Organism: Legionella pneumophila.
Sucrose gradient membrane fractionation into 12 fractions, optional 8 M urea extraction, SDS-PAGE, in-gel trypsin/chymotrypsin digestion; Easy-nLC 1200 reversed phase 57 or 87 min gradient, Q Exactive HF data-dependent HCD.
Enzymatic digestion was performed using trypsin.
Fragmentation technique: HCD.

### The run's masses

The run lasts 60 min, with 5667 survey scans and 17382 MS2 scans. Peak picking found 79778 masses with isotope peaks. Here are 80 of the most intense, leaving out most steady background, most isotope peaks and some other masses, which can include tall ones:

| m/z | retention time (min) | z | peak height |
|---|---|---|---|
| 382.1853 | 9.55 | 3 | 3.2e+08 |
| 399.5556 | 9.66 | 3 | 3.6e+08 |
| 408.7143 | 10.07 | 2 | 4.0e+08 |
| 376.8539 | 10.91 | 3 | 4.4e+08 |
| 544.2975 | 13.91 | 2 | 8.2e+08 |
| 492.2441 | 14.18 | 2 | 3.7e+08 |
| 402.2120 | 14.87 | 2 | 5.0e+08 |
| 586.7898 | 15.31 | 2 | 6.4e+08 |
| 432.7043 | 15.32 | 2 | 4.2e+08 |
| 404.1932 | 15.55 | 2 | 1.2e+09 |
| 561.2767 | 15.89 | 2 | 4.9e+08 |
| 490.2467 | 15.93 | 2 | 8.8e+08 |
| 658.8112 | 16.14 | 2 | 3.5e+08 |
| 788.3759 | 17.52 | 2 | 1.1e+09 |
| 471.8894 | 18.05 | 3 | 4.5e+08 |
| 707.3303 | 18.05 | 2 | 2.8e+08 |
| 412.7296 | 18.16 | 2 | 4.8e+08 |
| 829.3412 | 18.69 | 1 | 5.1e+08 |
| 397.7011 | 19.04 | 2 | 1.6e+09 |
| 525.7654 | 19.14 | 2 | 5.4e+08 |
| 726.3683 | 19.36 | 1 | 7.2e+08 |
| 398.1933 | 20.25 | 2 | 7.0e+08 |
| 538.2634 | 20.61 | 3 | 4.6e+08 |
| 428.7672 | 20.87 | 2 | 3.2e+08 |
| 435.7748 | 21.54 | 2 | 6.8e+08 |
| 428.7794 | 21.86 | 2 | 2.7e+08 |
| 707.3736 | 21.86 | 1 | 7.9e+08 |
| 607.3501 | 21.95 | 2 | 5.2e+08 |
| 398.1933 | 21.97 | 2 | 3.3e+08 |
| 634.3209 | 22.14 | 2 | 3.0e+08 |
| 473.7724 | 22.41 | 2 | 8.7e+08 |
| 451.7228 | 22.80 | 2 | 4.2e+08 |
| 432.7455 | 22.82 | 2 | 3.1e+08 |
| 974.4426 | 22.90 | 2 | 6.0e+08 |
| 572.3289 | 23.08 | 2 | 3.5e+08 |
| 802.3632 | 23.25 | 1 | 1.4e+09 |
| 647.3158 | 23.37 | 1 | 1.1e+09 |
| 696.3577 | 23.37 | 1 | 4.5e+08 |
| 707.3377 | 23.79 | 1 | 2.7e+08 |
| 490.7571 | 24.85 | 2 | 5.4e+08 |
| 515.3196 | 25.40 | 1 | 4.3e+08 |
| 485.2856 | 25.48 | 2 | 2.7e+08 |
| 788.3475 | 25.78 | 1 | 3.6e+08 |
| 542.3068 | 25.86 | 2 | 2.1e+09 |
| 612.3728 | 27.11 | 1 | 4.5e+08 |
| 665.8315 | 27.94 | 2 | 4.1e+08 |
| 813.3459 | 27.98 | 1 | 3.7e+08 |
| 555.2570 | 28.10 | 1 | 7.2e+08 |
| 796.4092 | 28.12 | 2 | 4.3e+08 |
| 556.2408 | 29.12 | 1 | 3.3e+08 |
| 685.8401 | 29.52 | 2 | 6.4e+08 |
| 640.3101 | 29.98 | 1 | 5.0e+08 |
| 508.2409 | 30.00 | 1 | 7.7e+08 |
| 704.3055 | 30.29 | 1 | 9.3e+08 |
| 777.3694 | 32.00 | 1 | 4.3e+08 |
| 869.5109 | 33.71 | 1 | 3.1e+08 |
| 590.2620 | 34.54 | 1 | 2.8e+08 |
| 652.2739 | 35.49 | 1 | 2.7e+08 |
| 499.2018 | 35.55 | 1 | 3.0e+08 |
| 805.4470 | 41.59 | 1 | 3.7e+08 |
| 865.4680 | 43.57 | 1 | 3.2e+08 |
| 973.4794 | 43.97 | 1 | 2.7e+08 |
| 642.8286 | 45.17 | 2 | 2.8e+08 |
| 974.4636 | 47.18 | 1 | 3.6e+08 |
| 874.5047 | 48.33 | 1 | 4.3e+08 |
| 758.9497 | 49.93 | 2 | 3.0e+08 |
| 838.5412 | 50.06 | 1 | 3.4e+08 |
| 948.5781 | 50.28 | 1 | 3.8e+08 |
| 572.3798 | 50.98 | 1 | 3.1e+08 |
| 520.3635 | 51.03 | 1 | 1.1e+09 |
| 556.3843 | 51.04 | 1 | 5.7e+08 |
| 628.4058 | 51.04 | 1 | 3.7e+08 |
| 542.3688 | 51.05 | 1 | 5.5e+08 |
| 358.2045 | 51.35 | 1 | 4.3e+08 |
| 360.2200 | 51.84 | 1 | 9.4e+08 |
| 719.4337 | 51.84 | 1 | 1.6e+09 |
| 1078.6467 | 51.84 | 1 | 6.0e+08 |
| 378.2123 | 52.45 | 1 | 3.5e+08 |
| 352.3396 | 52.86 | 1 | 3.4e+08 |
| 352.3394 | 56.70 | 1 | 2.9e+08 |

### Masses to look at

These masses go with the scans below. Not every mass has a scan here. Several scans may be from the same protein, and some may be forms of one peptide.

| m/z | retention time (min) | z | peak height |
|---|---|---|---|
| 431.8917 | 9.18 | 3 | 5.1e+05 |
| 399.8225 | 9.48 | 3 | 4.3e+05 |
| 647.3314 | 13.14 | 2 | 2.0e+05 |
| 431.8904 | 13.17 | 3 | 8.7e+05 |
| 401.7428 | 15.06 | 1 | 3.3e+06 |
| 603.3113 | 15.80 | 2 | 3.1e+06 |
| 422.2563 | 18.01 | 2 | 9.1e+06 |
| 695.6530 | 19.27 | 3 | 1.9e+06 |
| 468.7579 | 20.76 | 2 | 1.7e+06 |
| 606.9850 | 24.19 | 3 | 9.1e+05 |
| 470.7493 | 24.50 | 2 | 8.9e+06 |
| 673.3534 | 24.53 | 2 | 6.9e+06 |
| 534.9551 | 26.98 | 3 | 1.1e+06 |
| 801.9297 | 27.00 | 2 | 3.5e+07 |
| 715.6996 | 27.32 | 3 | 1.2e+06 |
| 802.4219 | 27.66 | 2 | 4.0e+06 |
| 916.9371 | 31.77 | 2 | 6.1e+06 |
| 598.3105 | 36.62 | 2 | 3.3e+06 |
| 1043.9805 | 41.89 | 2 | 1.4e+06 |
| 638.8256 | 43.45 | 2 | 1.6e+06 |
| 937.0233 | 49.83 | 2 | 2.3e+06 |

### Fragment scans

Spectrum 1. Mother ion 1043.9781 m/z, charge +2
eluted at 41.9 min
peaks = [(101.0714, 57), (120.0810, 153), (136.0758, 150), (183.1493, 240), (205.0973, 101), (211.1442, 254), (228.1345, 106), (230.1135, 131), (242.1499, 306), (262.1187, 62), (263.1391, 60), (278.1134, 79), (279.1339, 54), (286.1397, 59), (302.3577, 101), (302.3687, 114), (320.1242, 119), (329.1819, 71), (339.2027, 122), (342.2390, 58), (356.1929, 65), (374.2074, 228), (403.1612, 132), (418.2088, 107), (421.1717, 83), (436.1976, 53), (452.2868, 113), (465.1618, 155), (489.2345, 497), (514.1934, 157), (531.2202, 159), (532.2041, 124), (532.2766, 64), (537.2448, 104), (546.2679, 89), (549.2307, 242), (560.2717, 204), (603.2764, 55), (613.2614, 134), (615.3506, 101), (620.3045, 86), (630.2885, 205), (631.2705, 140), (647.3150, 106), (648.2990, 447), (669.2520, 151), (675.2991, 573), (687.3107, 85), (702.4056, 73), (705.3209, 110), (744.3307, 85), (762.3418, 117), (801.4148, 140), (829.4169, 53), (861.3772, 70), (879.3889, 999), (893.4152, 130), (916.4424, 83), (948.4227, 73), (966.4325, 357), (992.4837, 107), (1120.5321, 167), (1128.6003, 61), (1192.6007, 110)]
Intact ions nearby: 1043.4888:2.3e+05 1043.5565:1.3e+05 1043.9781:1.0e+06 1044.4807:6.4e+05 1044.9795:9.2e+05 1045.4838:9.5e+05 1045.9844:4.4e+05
Top candidate: YNSSDEAQSLVNEITGM[+15.9949]GR (75%)
From: Enoyl-[acyl-carrier-protein] reductase FabL (fabL, A0AAN5Q458), if the peptide is right
Annotated peaks: 436.1976 (y4) | 537.2448 (y5) | 893.4152 (y8) | 992.4837 (y9) | 1192.6007 (y11) | 278.1134 (b2) | 762.3418 (y7-NH3) | 829.4169 (y8-CH4SO) | 1128.6003 (y11-CH4SO) | 101.0714 (immonium Q) | 136.0758 (immonium Y)

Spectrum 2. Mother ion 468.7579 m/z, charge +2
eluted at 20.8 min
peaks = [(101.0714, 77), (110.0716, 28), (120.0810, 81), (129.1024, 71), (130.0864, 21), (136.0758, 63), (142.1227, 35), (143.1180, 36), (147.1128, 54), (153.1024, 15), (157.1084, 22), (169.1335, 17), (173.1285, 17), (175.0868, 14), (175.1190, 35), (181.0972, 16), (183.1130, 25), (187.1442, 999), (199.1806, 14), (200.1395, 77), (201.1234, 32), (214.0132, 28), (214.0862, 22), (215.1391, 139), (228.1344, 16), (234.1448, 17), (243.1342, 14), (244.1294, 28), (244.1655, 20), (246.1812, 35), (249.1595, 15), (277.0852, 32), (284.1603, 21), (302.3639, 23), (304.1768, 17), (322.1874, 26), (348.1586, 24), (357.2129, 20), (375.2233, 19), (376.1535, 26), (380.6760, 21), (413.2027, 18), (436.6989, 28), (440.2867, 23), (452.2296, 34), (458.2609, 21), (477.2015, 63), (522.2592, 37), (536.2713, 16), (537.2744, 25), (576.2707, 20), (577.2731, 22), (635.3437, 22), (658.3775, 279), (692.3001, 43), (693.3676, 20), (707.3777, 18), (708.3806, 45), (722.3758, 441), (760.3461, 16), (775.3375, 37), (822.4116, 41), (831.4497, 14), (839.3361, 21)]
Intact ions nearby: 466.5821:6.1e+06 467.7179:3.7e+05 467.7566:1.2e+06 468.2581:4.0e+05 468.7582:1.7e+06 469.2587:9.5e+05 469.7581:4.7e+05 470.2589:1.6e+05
Top candidate: TISLM[+15.9949]EVK (99%)
From: Dot/Icm T4SS effector Lem24 (lem24, A0A131MW79)
Annotated peaks: 147.1128 (y1) | 246.1812 (y2) | 375.2233 (y3) | 522.2592 (y4) | 635.3437 (y5) | 722.3758 (y6) | 215.1391 (b2) | 129.1024 (y1-H2O) | 130.0864 (y1-NH3) | 357.2129 (y3-H2O) | 458.2609 (y4-CH4SO) | 658.3775 (y6-CH4SO) | 284.1603 (b3-H2O) | 187.1442 (a2) | 173.1285 (internal IS-CO) | 183.1130 (internal IS-H2O) | 201.1234 (internal IS) | 277.0852 (internal M[+15.9949]E) | 348.1586 (internal SLM[+15.9949]) | 376.1535 (internal M[+15.9949]EV) | 477.2015 (internal SLM[+15.9949]E)

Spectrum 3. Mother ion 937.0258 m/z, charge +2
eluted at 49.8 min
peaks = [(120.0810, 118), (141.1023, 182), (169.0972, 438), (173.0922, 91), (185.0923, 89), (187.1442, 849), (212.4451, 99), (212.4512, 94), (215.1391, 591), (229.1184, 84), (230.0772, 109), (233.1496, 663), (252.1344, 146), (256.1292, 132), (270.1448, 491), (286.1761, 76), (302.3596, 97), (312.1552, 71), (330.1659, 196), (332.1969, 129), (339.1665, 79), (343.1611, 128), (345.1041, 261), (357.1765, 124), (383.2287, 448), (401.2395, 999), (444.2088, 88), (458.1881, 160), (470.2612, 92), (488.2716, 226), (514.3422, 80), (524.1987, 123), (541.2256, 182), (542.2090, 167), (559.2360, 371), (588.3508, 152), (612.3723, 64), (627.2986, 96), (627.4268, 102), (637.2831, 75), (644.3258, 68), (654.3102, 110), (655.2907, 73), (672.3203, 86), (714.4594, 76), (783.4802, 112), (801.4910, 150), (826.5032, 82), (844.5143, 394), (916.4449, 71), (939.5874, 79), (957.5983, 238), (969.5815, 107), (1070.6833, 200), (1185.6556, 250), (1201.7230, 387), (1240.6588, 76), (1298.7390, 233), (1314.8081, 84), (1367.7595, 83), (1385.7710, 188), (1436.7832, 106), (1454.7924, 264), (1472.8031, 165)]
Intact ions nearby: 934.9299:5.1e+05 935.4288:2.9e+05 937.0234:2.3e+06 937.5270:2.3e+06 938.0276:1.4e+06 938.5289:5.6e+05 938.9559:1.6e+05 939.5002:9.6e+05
Top candidate: unassigned

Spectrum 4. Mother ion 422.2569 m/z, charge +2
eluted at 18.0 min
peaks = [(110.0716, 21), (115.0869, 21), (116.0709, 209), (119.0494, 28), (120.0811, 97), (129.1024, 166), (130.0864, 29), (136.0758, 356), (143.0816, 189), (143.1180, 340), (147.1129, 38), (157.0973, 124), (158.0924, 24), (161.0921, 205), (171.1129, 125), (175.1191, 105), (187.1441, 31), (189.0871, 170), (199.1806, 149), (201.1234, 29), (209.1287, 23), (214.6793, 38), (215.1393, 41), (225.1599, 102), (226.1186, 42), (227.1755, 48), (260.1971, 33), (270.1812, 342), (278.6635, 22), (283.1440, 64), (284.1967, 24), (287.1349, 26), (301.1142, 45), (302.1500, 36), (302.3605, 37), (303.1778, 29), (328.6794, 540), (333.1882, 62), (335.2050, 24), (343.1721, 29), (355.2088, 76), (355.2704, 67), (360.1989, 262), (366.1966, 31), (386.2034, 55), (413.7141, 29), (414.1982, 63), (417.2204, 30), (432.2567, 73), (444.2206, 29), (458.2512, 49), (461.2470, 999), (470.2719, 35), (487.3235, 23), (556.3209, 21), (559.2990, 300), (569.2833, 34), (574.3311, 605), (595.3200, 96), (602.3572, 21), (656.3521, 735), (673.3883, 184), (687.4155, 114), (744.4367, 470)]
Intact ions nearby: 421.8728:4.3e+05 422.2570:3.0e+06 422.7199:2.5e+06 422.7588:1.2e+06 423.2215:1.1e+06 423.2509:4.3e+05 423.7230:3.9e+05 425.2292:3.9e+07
Top candidate: VGLITGGAR (99%)
From: Enoyl-[acyl-carrier-protein] reductase FabL (fabL, A0AAN5Q458)
Annotated peaks: 175.1191 (y1) | 303.1778 (y3) | 360.1989 (y4) | 461.2470 (y5) | 574.3311 (y6) | 687.4155 (y7) | 744.4367 (y8) | 157.0973 (b2) | 270.1812 (b3) | 158.0924 (y1-NH3) | 343.1721 (y4-NH3) | 444.2206 (y5-NH3) | 556.3209 (y6-H2O) | 278.6635 (y6-H2O++) | 335.2050 (y7-H2O++) | 129.1024 (a2) | 284.1967 (internal GLI) | 287.1349 (internal TGGA)

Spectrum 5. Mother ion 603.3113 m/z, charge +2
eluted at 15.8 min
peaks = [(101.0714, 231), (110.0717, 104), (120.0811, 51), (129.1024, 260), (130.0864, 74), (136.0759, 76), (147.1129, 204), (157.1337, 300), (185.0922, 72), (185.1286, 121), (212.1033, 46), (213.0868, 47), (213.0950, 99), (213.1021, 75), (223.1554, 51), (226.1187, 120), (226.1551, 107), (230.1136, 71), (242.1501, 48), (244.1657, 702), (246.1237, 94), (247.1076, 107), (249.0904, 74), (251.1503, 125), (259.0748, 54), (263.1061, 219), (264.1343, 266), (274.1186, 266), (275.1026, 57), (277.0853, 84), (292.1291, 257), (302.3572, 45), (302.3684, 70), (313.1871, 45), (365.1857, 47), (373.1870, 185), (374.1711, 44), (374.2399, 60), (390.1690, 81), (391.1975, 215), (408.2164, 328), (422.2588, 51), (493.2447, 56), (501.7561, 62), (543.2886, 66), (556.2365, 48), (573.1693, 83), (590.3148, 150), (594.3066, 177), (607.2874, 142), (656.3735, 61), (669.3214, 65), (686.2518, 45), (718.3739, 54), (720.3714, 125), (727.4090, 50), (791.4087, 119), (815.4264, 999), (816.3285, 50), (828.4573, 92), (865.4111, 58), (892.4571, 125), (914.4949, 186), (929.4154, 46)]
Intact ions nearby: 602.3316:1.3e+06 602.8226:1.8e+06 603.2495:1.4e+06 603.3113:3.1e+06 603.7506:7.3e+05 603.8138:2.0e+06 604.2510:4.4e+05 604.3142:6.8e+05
Top candidate: QYVPQSENLK (99%)
From: Protein HflK (hflK, Q5ZY88)
Annotated peaks: 147.1129 (y1) | 374.2399 (y3) | 590.3148 (y5) | 718.3739 (y6) | 815.4264 (y7) | 408.2164 (y7++) | 914.4949 (y8) | 292.1291 (b2) | 391.1975 (b3) | 129.1024 (y1-H2O) | 130.0864 (y1-NH3) | 274.1186 (b2-H2O) | 275.1026 (b2-NH3) | 373.1870 (b3-H2O) | 374.1711 (b3-NH3) | 101.0714 (a1) | 264.1343 (a2) | 594.3066 (parent-H2O++) | 226.1187 (internal PQ) | 556.2365 (internal PQSEN) | 669.3214 (internal PQSENL) | 136.0759 (immonium Y)

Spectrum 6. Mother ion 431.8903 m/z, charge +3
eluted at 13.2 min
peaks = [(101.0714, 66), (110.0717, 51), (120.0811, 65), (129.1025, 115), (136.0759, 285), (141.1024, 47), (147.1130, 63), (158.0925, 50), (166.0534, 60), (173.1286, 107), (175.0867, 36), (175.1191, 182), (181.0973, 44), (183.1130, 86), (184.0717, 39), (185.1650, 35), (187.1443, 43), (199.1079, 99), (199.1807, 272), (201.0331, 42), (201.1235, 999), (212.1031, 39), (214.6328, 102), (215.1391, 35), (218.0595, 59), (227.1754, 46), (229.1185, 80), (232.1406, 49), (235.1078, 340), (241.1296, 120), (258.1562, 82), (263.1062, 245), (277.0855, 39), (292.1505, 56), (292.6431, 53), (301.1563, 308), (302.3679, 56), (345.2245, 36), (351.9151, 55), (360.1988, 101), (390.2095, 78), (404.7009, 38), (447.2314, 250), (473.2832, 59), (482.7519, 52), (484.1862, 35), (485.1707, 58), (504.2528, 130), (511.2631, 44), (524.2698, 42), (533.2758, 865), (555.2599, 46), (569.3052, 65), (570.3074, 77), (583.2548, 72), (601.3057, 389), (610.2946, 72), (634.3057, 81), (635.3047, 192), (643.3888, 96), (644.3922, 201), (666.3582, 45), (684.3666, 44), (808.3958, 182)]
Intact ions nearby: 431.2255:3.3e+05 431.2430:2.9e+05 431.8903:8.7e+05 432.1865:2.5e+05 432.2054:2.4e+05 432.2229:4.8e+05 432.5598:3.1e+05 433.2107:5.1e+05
Top candidate: DLTRPTYSQGR (99%)
From: Protein HflK (hflK, Q5ZY88)
Annotated peaks: 175.1191 (y1) | 232.1406 (y2) | 360.1988 (y3) | 447.2314 (y4) | 610.2946 (y5) | 808.3958 (y7) | 404.7009 (y7++) | 482.7519 (y8++) | 533.2758 (y9++) | 229.1185 (b2) | 684.3666 (b6) | 158.0925 (y1-NH3) | 524.2698 (y9-H2O++) | 666.3582 (b6-H2O) | 201.1235 (a2) | 181.0973 (internal PT-H2O) | 187.1443 (internal LT-CO) | 199.1079 (internal PT) | 215.1391 (internal LT) | 258.1562 (internal TR) | 101.0714 (immonium Q) | 136.0759 (immonium Y)

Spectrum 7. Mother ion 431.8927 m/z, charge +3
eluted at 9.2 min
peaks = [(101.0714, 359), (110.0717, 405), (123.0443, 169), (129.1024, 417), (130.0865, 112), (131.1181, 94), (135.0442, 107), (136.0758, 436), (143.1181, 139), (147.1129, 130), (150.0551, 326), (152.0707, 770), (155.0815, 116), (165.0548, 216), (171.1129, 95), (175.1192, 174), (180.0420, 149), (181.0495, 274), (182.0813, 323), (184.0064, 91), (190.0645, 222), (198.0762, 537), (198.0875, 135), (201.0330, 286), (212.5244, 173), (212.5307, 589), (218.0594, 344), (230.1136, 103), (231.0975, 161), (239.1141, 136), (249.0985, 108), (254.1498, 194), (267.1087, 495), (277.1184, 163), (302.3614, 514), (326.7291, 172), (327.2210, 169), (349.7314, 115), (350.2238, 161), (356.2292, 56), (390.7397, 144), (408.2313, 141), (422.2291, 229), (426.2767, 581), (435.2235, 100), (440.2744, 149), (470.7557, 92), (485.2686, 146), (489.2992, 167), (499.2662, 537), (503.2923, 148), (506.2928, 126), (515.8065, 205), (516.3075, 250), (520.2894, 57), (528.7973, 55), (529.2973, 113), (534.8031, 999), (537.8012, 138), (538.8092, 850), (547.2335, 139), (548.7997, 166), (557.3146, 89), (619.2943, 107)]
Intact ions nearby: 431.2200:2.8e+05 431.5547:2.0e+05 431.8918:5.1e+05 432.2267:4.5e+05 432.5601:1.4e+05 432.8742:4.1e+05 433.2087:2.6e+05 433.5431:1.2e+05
Top candidate: no peptide assigned

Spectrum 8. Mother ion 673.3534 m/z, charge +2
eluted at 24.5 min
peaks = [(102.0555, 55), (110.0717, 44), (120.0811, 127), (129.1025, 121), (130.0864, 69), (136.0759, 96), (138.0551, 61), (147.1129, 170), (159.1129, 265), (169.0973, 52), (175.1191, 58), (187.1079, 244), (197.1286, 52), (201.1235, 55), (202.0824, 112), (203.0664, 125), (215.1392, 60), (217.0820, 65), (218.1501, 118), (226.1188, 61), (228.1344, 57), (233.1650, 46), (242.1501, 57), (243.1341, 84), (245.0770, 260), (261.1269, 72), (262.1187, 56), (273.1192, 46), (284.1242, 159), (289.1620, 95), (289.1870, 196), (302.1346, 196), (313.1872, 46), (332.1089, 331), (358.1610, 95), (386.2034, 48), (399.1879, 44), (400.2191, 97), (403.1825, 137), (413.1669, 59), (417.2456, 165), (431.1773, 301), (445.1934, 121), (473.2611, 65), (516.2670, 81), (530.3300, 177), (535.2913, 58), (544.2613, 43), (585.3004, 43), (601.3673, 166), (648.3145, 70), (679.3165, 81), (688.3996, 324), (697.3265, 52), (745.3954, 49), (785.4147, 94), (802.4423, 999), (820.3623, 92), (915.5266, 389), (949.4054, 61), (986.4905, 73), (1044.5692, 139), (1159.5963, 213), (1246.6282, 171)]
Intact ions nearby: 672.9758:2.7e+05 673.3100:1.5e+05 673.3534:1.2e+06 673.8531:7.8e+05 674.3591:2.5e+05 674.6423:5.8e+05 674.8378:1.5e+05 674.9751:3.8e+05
Top candidate: VSDEINSALQAAK (99%)
From: Dot/Icm T4SS effector Lem24 (lem24, A0A131MW79)
Annotated peaks: 147.1129 (y1) | 218.1501 (y2) | 289.1870 (y3) | 417.2456 (y4) | 530.3300 (y5) | 601.3673 (y6) | 688.3996 (y7) | 802.4423 (y8) | 915.5266 (y9) | 1044.5692 (y10) | 1159.5963 (y11) | 1246.6282 (y12) | 187.1079 (b2) | 302.1346 (b3) | 431.1773 (b4) | 544.2613 (b5) | 129.1025 (y1-H2O) | 130.0864 (y1-NH3) | 201.1235 (y2-NH3) | 400.2191 (y4-NH3) | 785.4147 (y8-NH3) | 169.0973 (b2-H2O) | 284.1242 (b3-H2O) | 413.1669 (b4-H2O) | 159.1129 (a2) | 403.1825 (a4) | 516.2670 (a5) | 202.0824 (internal NS) | 203.0664 (internal SD) | 215.1392 (internal EI-CO) | 217.0820 (internal DE-CO) | 228.1344 (internal IN) | 242.1501 (internal LQ) | 243.1341 (internal EI) | 245.0770 (internal DE) | 273.1192 (internal NSA) | 313.1872 (internal ALQ) | 332.1089 (internal SDE) | 358.1610 (internal DEI) | 386.2034 (internal INSA) | 445.1934 (internal SDEI) | 102.0555 (immonium E)

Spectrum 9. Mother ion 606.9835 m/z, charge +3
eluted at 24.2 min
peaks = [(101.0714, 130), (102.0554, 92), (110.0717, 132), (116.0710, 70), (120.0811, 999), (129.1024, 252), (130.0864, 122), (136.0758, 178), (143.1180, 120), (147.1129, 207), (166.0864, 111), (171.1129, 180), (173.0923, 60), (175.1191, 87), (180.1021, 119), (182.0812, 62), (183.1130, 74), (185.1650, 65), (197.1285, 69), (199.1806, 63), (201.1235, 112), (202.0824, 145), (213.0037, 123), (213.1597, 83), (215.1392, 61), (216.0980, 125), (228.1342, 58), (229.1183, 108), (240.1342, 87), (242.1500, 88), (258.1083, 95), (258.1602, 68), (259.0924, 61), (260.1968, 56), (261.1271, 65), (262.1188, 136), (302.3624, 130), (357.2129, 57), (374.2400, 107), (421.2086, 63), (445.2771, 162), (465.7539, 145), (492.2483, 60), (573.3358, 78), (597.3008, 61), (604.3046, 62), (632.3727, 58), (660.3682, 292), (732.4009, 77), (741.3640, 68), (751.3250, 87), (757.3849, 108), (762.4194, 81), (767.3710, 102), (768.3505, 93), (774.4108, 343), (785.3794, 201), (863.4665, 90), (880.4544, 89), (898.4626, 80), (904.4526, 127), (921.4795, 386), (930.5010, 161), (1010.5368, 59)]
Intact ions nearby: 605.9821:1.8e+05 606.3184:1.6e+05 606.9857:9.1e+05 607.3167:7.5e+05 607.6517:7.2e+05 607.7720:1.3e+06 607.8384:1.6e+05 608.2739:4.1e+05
Top candidate: QKLDNEGIFNSQANLK (99%)
From: Sel1 repeat family protein (JBJ86_03240, A0AAN5PG60)
Annotated peaks: 147.1129 (y1) | 260.1968 (y2) | 374.2400 (y3) | 445.2771 (y4) | 573.3358 (y5) | 660.3682 (y6) | 774.4108 (y7) | 921.4795 (y8) | 785.3794 (b7) | 898.4626 (b8) | 129.1024 (y1-H2O) | 130.0864 (y1-NH3) | 357.2129 (y3-NH3) | 757.3849 (y7-NH3) | 904.4526 (y8-NH3) | 240.1342 (b2-NH3) | 120.0811 (b2-H2O++) | 767.3710 (b7-H2O) | 768.3505 (b7-NH3) | 880.4544 (b8-H2O) | 101.0714 (a1) | 143.1180 (internal GI-CO) | 171.1129 (internal GI) | 201.1235 (internal LD-CO) | 202.0824 (internal NS) | 216.0980 (internal SQ) | 228.1342 (internal NL) | 229.1183 (internal LD) | 262.1188 (internal FN) | 102.0554 (immonium E)

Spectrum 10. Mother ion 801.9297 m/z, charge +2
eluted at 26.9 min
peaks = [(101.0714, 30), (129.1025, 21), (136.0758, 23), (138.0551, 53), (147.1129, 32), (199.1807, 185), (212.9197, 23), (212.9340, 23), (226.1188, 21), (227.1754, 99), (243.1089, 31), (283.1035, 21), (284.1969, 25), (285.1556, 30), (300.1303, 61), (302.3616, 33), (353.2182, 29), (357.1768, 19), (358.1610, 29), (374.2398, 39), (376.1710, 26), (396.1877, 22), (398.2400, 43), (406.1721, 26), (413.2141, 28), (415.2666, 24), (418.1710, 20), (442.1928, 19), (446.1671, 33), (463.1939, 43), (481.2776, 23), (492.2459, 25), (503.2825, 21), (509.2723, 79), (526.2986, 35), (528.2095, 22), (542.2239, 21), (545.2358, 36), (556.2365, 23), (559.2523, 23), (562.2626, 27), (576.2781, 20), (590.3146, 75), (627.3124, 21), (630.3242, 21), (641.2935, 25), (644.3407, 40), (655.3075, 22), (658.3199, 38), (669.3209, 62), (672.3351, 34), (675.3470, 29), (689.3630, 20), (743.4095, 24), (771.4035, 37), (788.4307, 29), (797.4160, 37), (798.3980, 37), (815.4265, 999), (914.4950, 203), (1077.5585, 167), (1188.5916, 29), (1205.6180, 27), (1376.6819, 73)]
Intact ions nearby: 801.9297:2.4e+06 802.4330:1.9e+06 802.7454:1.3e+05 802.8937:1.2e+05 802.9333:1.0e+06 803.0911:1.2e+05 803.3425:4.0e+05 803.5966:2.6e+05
Compared with scan 5, the neutral mass is about 397.24 Da heavier. Shared peaks include that scan's y1, y3, y5, y7 and y8. Moved by the same mass: scan 5's b2 to 689.3630 (b6 here), b3 to 788.4307 (b7 here).
Top candidate: LLGNQYVPQSENLK (99%)
From: Protein HflK (hflK, Q5ZY88)
Annotated peaks: 147.1129 (y1) | 374.2398 (y3) | 503.2825 (y4) | 590.3146 (y5) | 815.4265 (y7) | 914.4950 (y8) | 1077.5585 (y9) | 1205.6180 (y10) | 1376.6819 (y12) | 227.1754 (b2) | 284.1969 (b3) | 398.2400 (b4) | 526.2986 (b5) | 689.3630 (b6) | 788.4307 (b7) | 129.1025 (y1-H2O) | 797.4160 (y7-H2O) | 798.3980 (y7-NH3) | 1188.5916 (y10-NH3) | 509.2723 (b5-NH3) | 672.3351 (b6-NH3) | 771.4035 (b7-NH3) | 199.1807 (a2) | 226.1188 (internal PQ) | 243.1089 (internal NQ) | 285.1556 (internal LGN) | 300.1303 (internal GNQ) | 357.1768 (internal ENL) | 406.1721 (internal NQY) | 413.2141 (internal LGNQ) | 442.1928 (internal PQSE) | 463.1939 (internal GNQY) | 556.2365 (internal PQSEN) | 669.3209 (internal PQSENL) | 101.0714 (immonium Q) | 136.0758 (immonium Y)

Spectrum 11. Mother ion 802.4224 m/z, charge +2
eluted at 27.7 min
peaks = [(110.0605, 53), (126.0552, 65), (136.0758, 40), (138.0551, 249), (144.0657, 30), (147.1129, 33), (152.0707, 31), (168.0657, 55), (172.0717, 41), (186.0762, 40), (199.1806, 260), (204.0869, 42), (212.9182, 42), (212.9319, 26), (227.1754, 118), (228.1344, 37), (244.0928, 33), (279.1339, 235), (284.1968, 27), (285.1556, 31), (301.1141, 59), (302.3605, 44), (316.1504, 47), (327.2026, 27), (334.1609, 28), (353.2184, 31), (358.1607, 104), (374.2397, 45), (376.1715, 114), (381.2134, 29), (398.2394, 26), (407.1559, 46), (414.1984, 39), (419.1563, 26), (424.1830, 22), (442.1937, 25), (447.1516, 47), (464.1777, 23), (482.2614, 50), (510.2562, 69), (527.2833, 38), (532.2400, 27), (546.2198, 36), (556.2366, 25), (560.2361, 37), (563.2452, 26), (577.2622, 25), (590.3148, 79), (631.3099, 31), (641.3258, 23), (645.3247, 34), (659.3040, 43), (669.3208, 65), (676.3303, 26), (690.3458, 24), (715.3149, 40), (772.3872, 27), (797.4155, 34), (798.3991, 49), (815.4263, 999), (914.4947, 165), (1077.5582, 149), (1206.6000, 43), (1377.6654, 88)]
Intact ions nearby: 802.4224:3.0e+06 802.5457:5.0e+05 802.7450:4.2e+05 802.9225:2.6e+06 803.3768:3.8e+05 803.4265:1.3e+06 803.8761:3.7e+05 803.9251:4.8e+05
Relative to scan 10, the neutral mass is about 0.99 Da heavier. The peaks in common include that scan's b3, b4, y1, y3, y5, y7, y8 and y9. Shifted by that mass: that scan's b5 to 527.2833, b6 to 690.3458, y10 to 1206.6000, y12 to 1377.6654.
Top candidate: LLGNQ[+0.9840]YVPQSENLK (99%)
From: Protein HflK (hflK, Q5ZY88)
Annotated peaks: 147.1129 (y1) | 374.2397 (y3) | 590.3148 (y5) | 815.4263 (y7) | 914.4947 (y8) | 1077.5582 (y9) | 1206.6000 (y10) | 1377.6654 (y12) | 227.1754 (b2) | 284.1968 (b3) | 398.2394 (b4) | 527.2833 (b5) | 690.3458 (b6) | 797.4155 (y7-H2O) | 798.3991 (y7-NH3) | 381.2134 (b4-NH3) | 510.2562 (b5-NH3) | 772.3872 (b7-NH3) | 199.1806 (a2) | 172.0717 (internal GN) | 228.1344 (internal NL) | 244.0928 (internal NQ[+0.9840]) | 285.1556 (internal LGN) | 301.1141 (internal GNQ[+0.9840]) | 407.1559 (internal NQ[+0.9840]Y) | 414.1984 (internal LGNQ[+0.9840]) | 442.1937 (internal PQSE) | 464.1777 (internal GNQ[+0.9840]Y) | 556.2366 (internal PQSEN) | 669.3208 (internal PQSENL) | 136.0758 (immonium Y)

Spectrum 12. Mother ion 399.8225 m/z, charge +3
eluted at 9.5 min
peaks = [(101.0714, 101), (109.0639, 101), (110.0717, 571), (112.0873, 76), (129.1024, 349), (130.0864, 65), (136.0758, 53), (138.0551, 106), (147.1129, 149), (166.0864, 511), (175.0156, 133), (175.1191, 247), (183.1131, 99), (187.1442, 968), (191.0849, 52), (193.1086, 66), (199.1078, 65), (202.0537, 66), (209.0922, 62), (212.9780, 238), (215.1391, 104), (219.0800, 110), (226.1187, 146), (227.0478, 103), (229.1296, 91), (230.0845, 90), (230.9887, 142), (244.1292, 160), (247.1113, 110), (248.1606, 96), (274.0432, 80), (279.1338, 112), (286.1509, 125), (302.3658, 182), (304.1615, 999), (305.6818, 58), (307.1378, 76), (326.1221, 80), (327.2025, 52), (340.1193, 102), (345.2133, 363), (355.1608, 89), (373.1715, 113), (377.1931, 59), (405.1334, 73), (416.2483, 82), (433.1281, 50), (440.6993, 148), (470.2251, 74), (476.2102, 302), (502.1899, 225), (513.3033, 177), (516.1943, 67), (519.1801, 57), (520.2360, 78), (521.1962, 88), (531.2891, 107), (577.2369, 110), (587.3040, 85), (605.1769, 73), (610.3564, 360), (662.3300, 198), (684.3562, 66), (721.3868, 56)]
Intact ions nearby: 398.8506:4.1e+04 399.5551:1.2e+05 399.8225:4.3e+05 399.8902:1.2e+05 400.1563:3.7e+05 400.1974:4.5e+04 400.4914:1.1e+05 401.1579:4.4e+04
Top candidate: no reliable match

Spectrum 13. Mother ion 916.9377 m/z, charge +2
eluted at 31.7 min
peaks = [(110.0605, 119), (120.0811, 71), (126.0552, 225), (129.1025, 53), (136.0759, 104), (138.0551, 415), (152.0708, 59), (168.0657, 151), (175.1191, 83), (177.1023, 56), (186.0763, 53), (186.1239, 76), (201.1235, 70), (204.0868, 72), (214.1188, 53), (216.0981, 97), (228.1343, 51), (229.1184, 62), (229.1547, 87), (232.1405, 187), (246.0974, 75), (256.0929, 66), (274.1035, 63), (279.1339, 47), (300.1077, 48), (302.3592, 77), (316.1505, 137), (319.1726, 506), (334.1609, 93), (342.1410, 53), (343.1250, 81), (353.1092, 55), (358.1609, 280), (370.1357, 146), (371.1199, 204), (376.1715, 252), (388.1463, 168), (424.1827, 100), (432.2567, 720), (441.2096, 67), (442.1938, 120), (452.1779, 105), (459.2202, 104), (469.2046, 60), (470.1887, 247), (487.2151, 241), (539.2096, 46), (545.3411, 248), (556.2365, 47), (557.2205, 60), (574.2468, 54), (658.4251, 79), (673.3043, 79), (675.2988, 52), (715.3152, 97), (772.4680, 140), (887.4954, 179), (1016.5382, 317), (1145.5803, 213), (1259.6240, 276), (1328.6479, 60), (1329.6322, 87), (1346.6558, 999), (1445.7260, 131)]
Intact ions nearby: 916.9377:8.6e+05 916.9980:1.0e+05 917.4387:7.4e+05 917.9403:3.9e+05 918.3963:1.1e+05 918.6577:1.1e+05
Top candidate: N[+0.9840]GTNVSNEEDNLILSGR (90%)
From: Protein HflK (hflK, Q5ZY88)
Annotated peaks: 175.1191 (y1) | 232.1405 (y2) | 319.1726 (y3) | 432.2567 (y4) | 545.3411 (y5) | 658.4251 (y6) | 772.4680 (y7) | 887.4954 (y8) | 1016.5382 (y9) | 1145.5803 (y10) | 1259.6240 (y11) | 1346.6558 (y12) | 1445.7260 (y13) | 274.1035 (b3) | 388.1463 (b4) | 487.2151 (b5) | 574.2468 (b6) | 1328.6479 (y12-H2O) | 1329.6322 (y12-NH3) | 256.0929 (b3-H2O) | 370.1357 (b4-H2O) | 371.1199 (b4-NH3) | 469.2046 (b5-H2O) | 470.1887 (b5-NH3) | 556.2365 (b6-H2O) | 557.2205 (b6-NH3) | 459.2202 (a5) | 186.1239 (internal NV-CO) | 201.1235 (internal LS) | 214.1188 (internal NV) | 216.0981 (internal TN) | 228.1343 (internal NL)

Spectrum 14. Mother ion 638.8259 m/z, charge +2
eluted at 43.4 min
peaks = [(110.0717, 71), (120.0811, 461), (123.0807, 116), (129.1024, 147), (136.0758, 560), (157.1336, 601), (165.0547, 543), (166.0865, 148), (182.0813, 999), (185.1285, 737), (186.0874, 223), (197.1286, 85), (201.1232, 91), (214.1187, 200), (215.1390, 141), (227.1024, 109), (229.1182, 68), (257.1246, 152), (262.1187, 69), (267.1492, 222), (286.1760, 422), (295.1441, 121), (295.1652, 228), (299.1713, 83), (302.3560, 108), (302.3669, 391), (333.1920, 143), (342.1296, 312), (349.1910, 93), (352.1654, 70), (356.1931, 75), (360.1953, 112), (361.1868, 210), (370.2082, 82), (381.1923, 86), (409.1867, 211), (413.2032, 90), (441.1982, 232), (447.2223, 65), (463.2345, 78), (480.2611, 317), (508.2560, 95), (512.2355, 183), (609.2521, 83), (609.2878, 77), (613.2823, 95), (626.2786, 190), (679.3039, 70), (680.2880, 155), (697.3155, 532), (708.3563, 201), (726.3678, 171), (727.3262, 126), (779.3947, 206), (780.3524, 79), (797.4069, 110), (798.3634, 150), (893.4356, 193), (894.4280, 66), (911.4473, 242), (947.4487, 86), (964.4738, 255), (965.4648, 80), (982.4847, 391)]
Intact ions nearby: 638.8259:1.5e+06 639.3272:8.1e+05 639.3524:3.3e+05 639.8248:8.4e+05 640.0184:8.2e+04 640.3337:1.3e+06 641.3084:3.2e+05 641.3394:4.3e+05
Top candidate: ALTPEDVANAIY (99%)
From: Enoyl-[acyl-carrier-protein] reductase FabL (fabL, A0AAN5Q458)
Annotated peaks: 182.0813 (y1) | 295.1652 (y2) | 894.4280 (y8) | 185.1285 (b2) | 286.1760 (b3) | 726.3678 (b7) | 797.4069 (b8) | 911.4473 (b9) | 982.4847 (b10) | 609.2878 (b6-H2O) | 708.3563 (b7-H2O) | 779.3947 (b8-H2O) | 893.4356 (b9-H2O) | 964.4738 (b10-H2O) | 965.4648 (b10-NH3) | 157.1336 (a2) | 186.0874 (internal AN) | 197.1286 (internal LT-H2O) | 215.1390 (internal LT) | 227.1024 (internal PE) | 257.1246 (internal ANA) | 299.1713 (internal NAI) | 342.1296 (internal PED) | 356.1931 (internal VANA) | 370.2082 (internal ANAI) | 441.1982 (internal PEDV) | 512.2355 (internal PEDVA) | 626.2786 (internal PEDVAN) | 136.0758 (immonium Y)

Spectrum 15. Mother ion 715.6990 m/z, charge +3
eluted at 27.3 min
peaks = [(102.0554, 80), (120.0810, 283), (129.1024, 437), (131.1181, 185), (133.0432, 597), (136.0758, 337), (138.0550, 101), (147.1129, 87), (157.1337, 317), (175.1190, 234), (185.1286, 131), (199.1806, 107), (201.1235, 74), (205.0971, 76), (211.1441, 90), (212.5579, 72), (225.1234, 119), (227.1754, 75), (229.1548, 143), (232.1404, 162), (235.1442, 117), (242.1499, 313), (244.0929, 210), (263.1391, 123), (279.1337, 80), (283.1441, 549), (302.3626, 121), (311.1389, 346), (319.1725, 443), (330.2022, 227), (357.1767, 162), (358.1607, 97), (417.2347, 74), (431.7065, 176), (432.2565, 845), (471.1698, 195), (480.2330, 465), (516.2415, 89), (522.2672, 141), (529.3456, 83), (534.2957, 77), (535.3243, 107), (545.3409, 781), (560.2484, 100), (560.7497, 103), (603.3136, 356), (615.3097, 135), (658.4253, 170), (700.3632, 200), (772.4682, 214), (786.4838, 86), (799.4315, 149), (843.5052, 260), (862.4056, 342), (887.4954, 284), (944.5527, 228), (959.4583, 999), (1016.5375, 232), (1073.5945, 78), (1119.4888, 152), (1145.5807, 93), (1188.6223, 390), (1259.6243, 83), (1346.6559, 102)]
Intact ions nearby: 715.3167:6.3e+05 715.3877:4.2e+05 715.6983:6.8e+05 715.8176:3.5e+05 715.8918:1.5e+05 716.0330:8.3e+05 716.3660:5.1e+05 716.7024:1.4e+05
Against scan 13, the neutral mass is about 312.21 Da heavier. Shared peaks include that scan's y5, y6, y7, y8, y9, y10, y11 and y12. Shifted by that mass: scan 13's b4 to 700.3632 (b7 here), b5 to 799.4315 (b8 here).
Top candidate: AIKN[+0.9840]GTNVSNEEDNLILSGR (75%); alternatively AIKNGTN[+0.9840]VSNEEDNLILSGR (15%)
The site of the modification is ambiguous.
From: Protein HflK (hflK, Q5ZY88)
Annotated peaks, taking the likeliest candidate: 175.1190 (y1) | 232.1404 (y2) | 319.1725 (y3) | 432.2565 (y4) | 545.3409 (y5) | 658.4253 (y6) | 772.4682 (y7) | 887.4954 (y8) | 1016.5375 (y9) | 1145.5807 (y10) | 1259.6243 (y11) | 1346.6559 (y12) | 185.1286 (b2) | 700.3632 (b7) | 799.4315 (b8) | 157.1337 (a2) | 102.0554 (immonium E)

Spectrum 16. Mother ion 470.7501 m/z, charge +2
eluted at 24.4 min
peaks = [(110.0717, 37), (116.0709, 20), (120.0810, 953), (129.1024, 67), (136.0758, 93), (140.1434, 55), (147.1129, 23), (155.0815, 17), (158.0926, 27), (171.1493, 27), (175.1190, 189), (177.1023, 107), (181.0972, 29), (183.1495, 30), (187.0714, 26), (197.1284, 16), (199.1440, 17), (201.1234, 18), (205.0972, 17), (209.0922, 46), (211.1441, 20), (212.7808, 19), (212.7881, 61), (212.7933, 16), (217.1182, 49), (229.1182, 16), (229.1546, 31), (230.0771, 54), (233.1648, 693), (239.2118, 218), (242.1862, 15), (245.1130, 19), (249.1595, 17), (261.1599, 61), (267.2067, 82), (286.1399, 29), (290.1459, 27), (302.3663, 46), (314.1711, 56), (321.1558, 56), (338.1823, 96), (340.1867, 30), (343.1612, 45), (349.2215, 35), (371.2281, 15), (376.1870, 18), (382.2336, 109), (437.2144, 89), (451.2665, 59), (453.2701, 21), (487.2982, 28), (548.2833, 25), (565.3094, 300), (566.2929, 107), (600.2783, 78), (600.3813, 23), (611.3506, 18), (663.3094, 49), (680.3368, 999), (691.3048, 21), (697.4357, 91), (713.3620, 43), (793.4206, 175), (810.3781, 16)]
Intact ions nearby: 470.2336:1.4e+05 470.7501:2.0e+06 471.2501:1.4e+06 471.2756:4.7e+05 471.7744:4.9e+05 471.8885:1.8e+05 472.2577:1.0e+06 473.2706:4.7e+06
Top candidate: FVENYIR (55%)
From: Regulatory protein RecX (recX, P37864), if the peptide is right
Annotated peaks: 175.1190 (y1) | 451.2665 (y3) | 565.3094 (y4) | 793.4206 (y6) | 376.1870 (b3) | 158.0926 (y1-NH3) | 548.2833 (y4-NH3) | 343.1612 (internal VEN) | 120.0810 (immonium F) | 136.0758 (immonium Y)

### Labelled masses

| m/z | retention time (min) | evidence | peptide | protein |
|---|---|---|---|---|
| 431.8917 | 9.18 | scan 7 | unknown | - |
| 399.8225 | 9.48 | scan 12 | unknown | - |
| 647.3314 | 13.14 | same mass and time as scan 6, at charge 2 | DLTRPTYSQGR | hflK |
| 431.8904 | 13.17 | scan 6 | DLTRPTYSQGR | hflK |
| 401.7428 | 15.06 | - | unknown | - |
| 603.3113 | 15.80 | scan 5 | QYVPQSENLK | hflK |
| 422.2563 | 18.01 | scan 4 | VGLITGGAR | fabL |
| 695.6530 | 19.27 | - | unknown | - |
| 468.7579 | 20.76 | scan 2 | TISLM[+15.9949]EVK | lem24 |
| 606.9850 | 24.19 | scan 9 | QKLDNEGIFNSQANLK | Sel1 repeat family protein (A0AAN5PG60) |
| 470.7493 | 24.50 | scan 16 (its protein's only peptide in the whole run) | FVENYIR (uncertain) | recX, if the peptide is right (rests on one peptide) |
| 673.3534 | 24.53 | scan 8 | VSDEINSALQAAK | lem24 |
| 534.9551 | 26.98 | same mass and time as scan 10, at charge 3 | LLGNQYVPQSENLK | hflK |
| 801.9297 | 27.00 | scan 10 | LLGNQYVPQSENLK | hflK |
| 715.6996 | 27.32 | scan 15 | AIKN[+0.9840]GTNVSNEEDNLILSGR (site uncertain) | hflK |
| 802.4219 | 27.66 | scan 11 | LLGNQ[+0.9840]YVPQSENLK | hflK |
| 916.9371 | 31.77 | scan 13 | N[+0.9840]GTNVSNEEDNLILSGR | hflK |
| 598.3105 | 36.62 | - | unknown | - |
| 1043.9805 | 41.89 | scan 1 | YNSSDEAQSLVNEITGM[+15.9949]GR (uncertain) | fabL, if the peptide is right |
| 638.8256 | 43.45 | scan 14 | ALTPEDVANAIY | fabL |
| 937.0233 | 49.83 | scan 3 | unknown | - |

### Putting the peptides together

- Scans 2 and 8: 2 peptides of Dot/Icm T4SS effector Lem24 (lem24, A0A131MW79). These scans cover residues 49-56 and 68-80 of its 275 residues.
- Scans 4 and 14: 2 peptides of Enoyl-[acyl-carrier-protein] reductase FabL (fabL, A0AAN5Q458). These scans cover residues 10-18 and 216-227 of its 252 residues. Scan 1 may belong here too.
- Scans 5, 6, 10, 11, 13 and 15: 5 peptides of Protein HflK (hflK, Q5ZY88). These scans cover residues 335-379 of its 380 residues.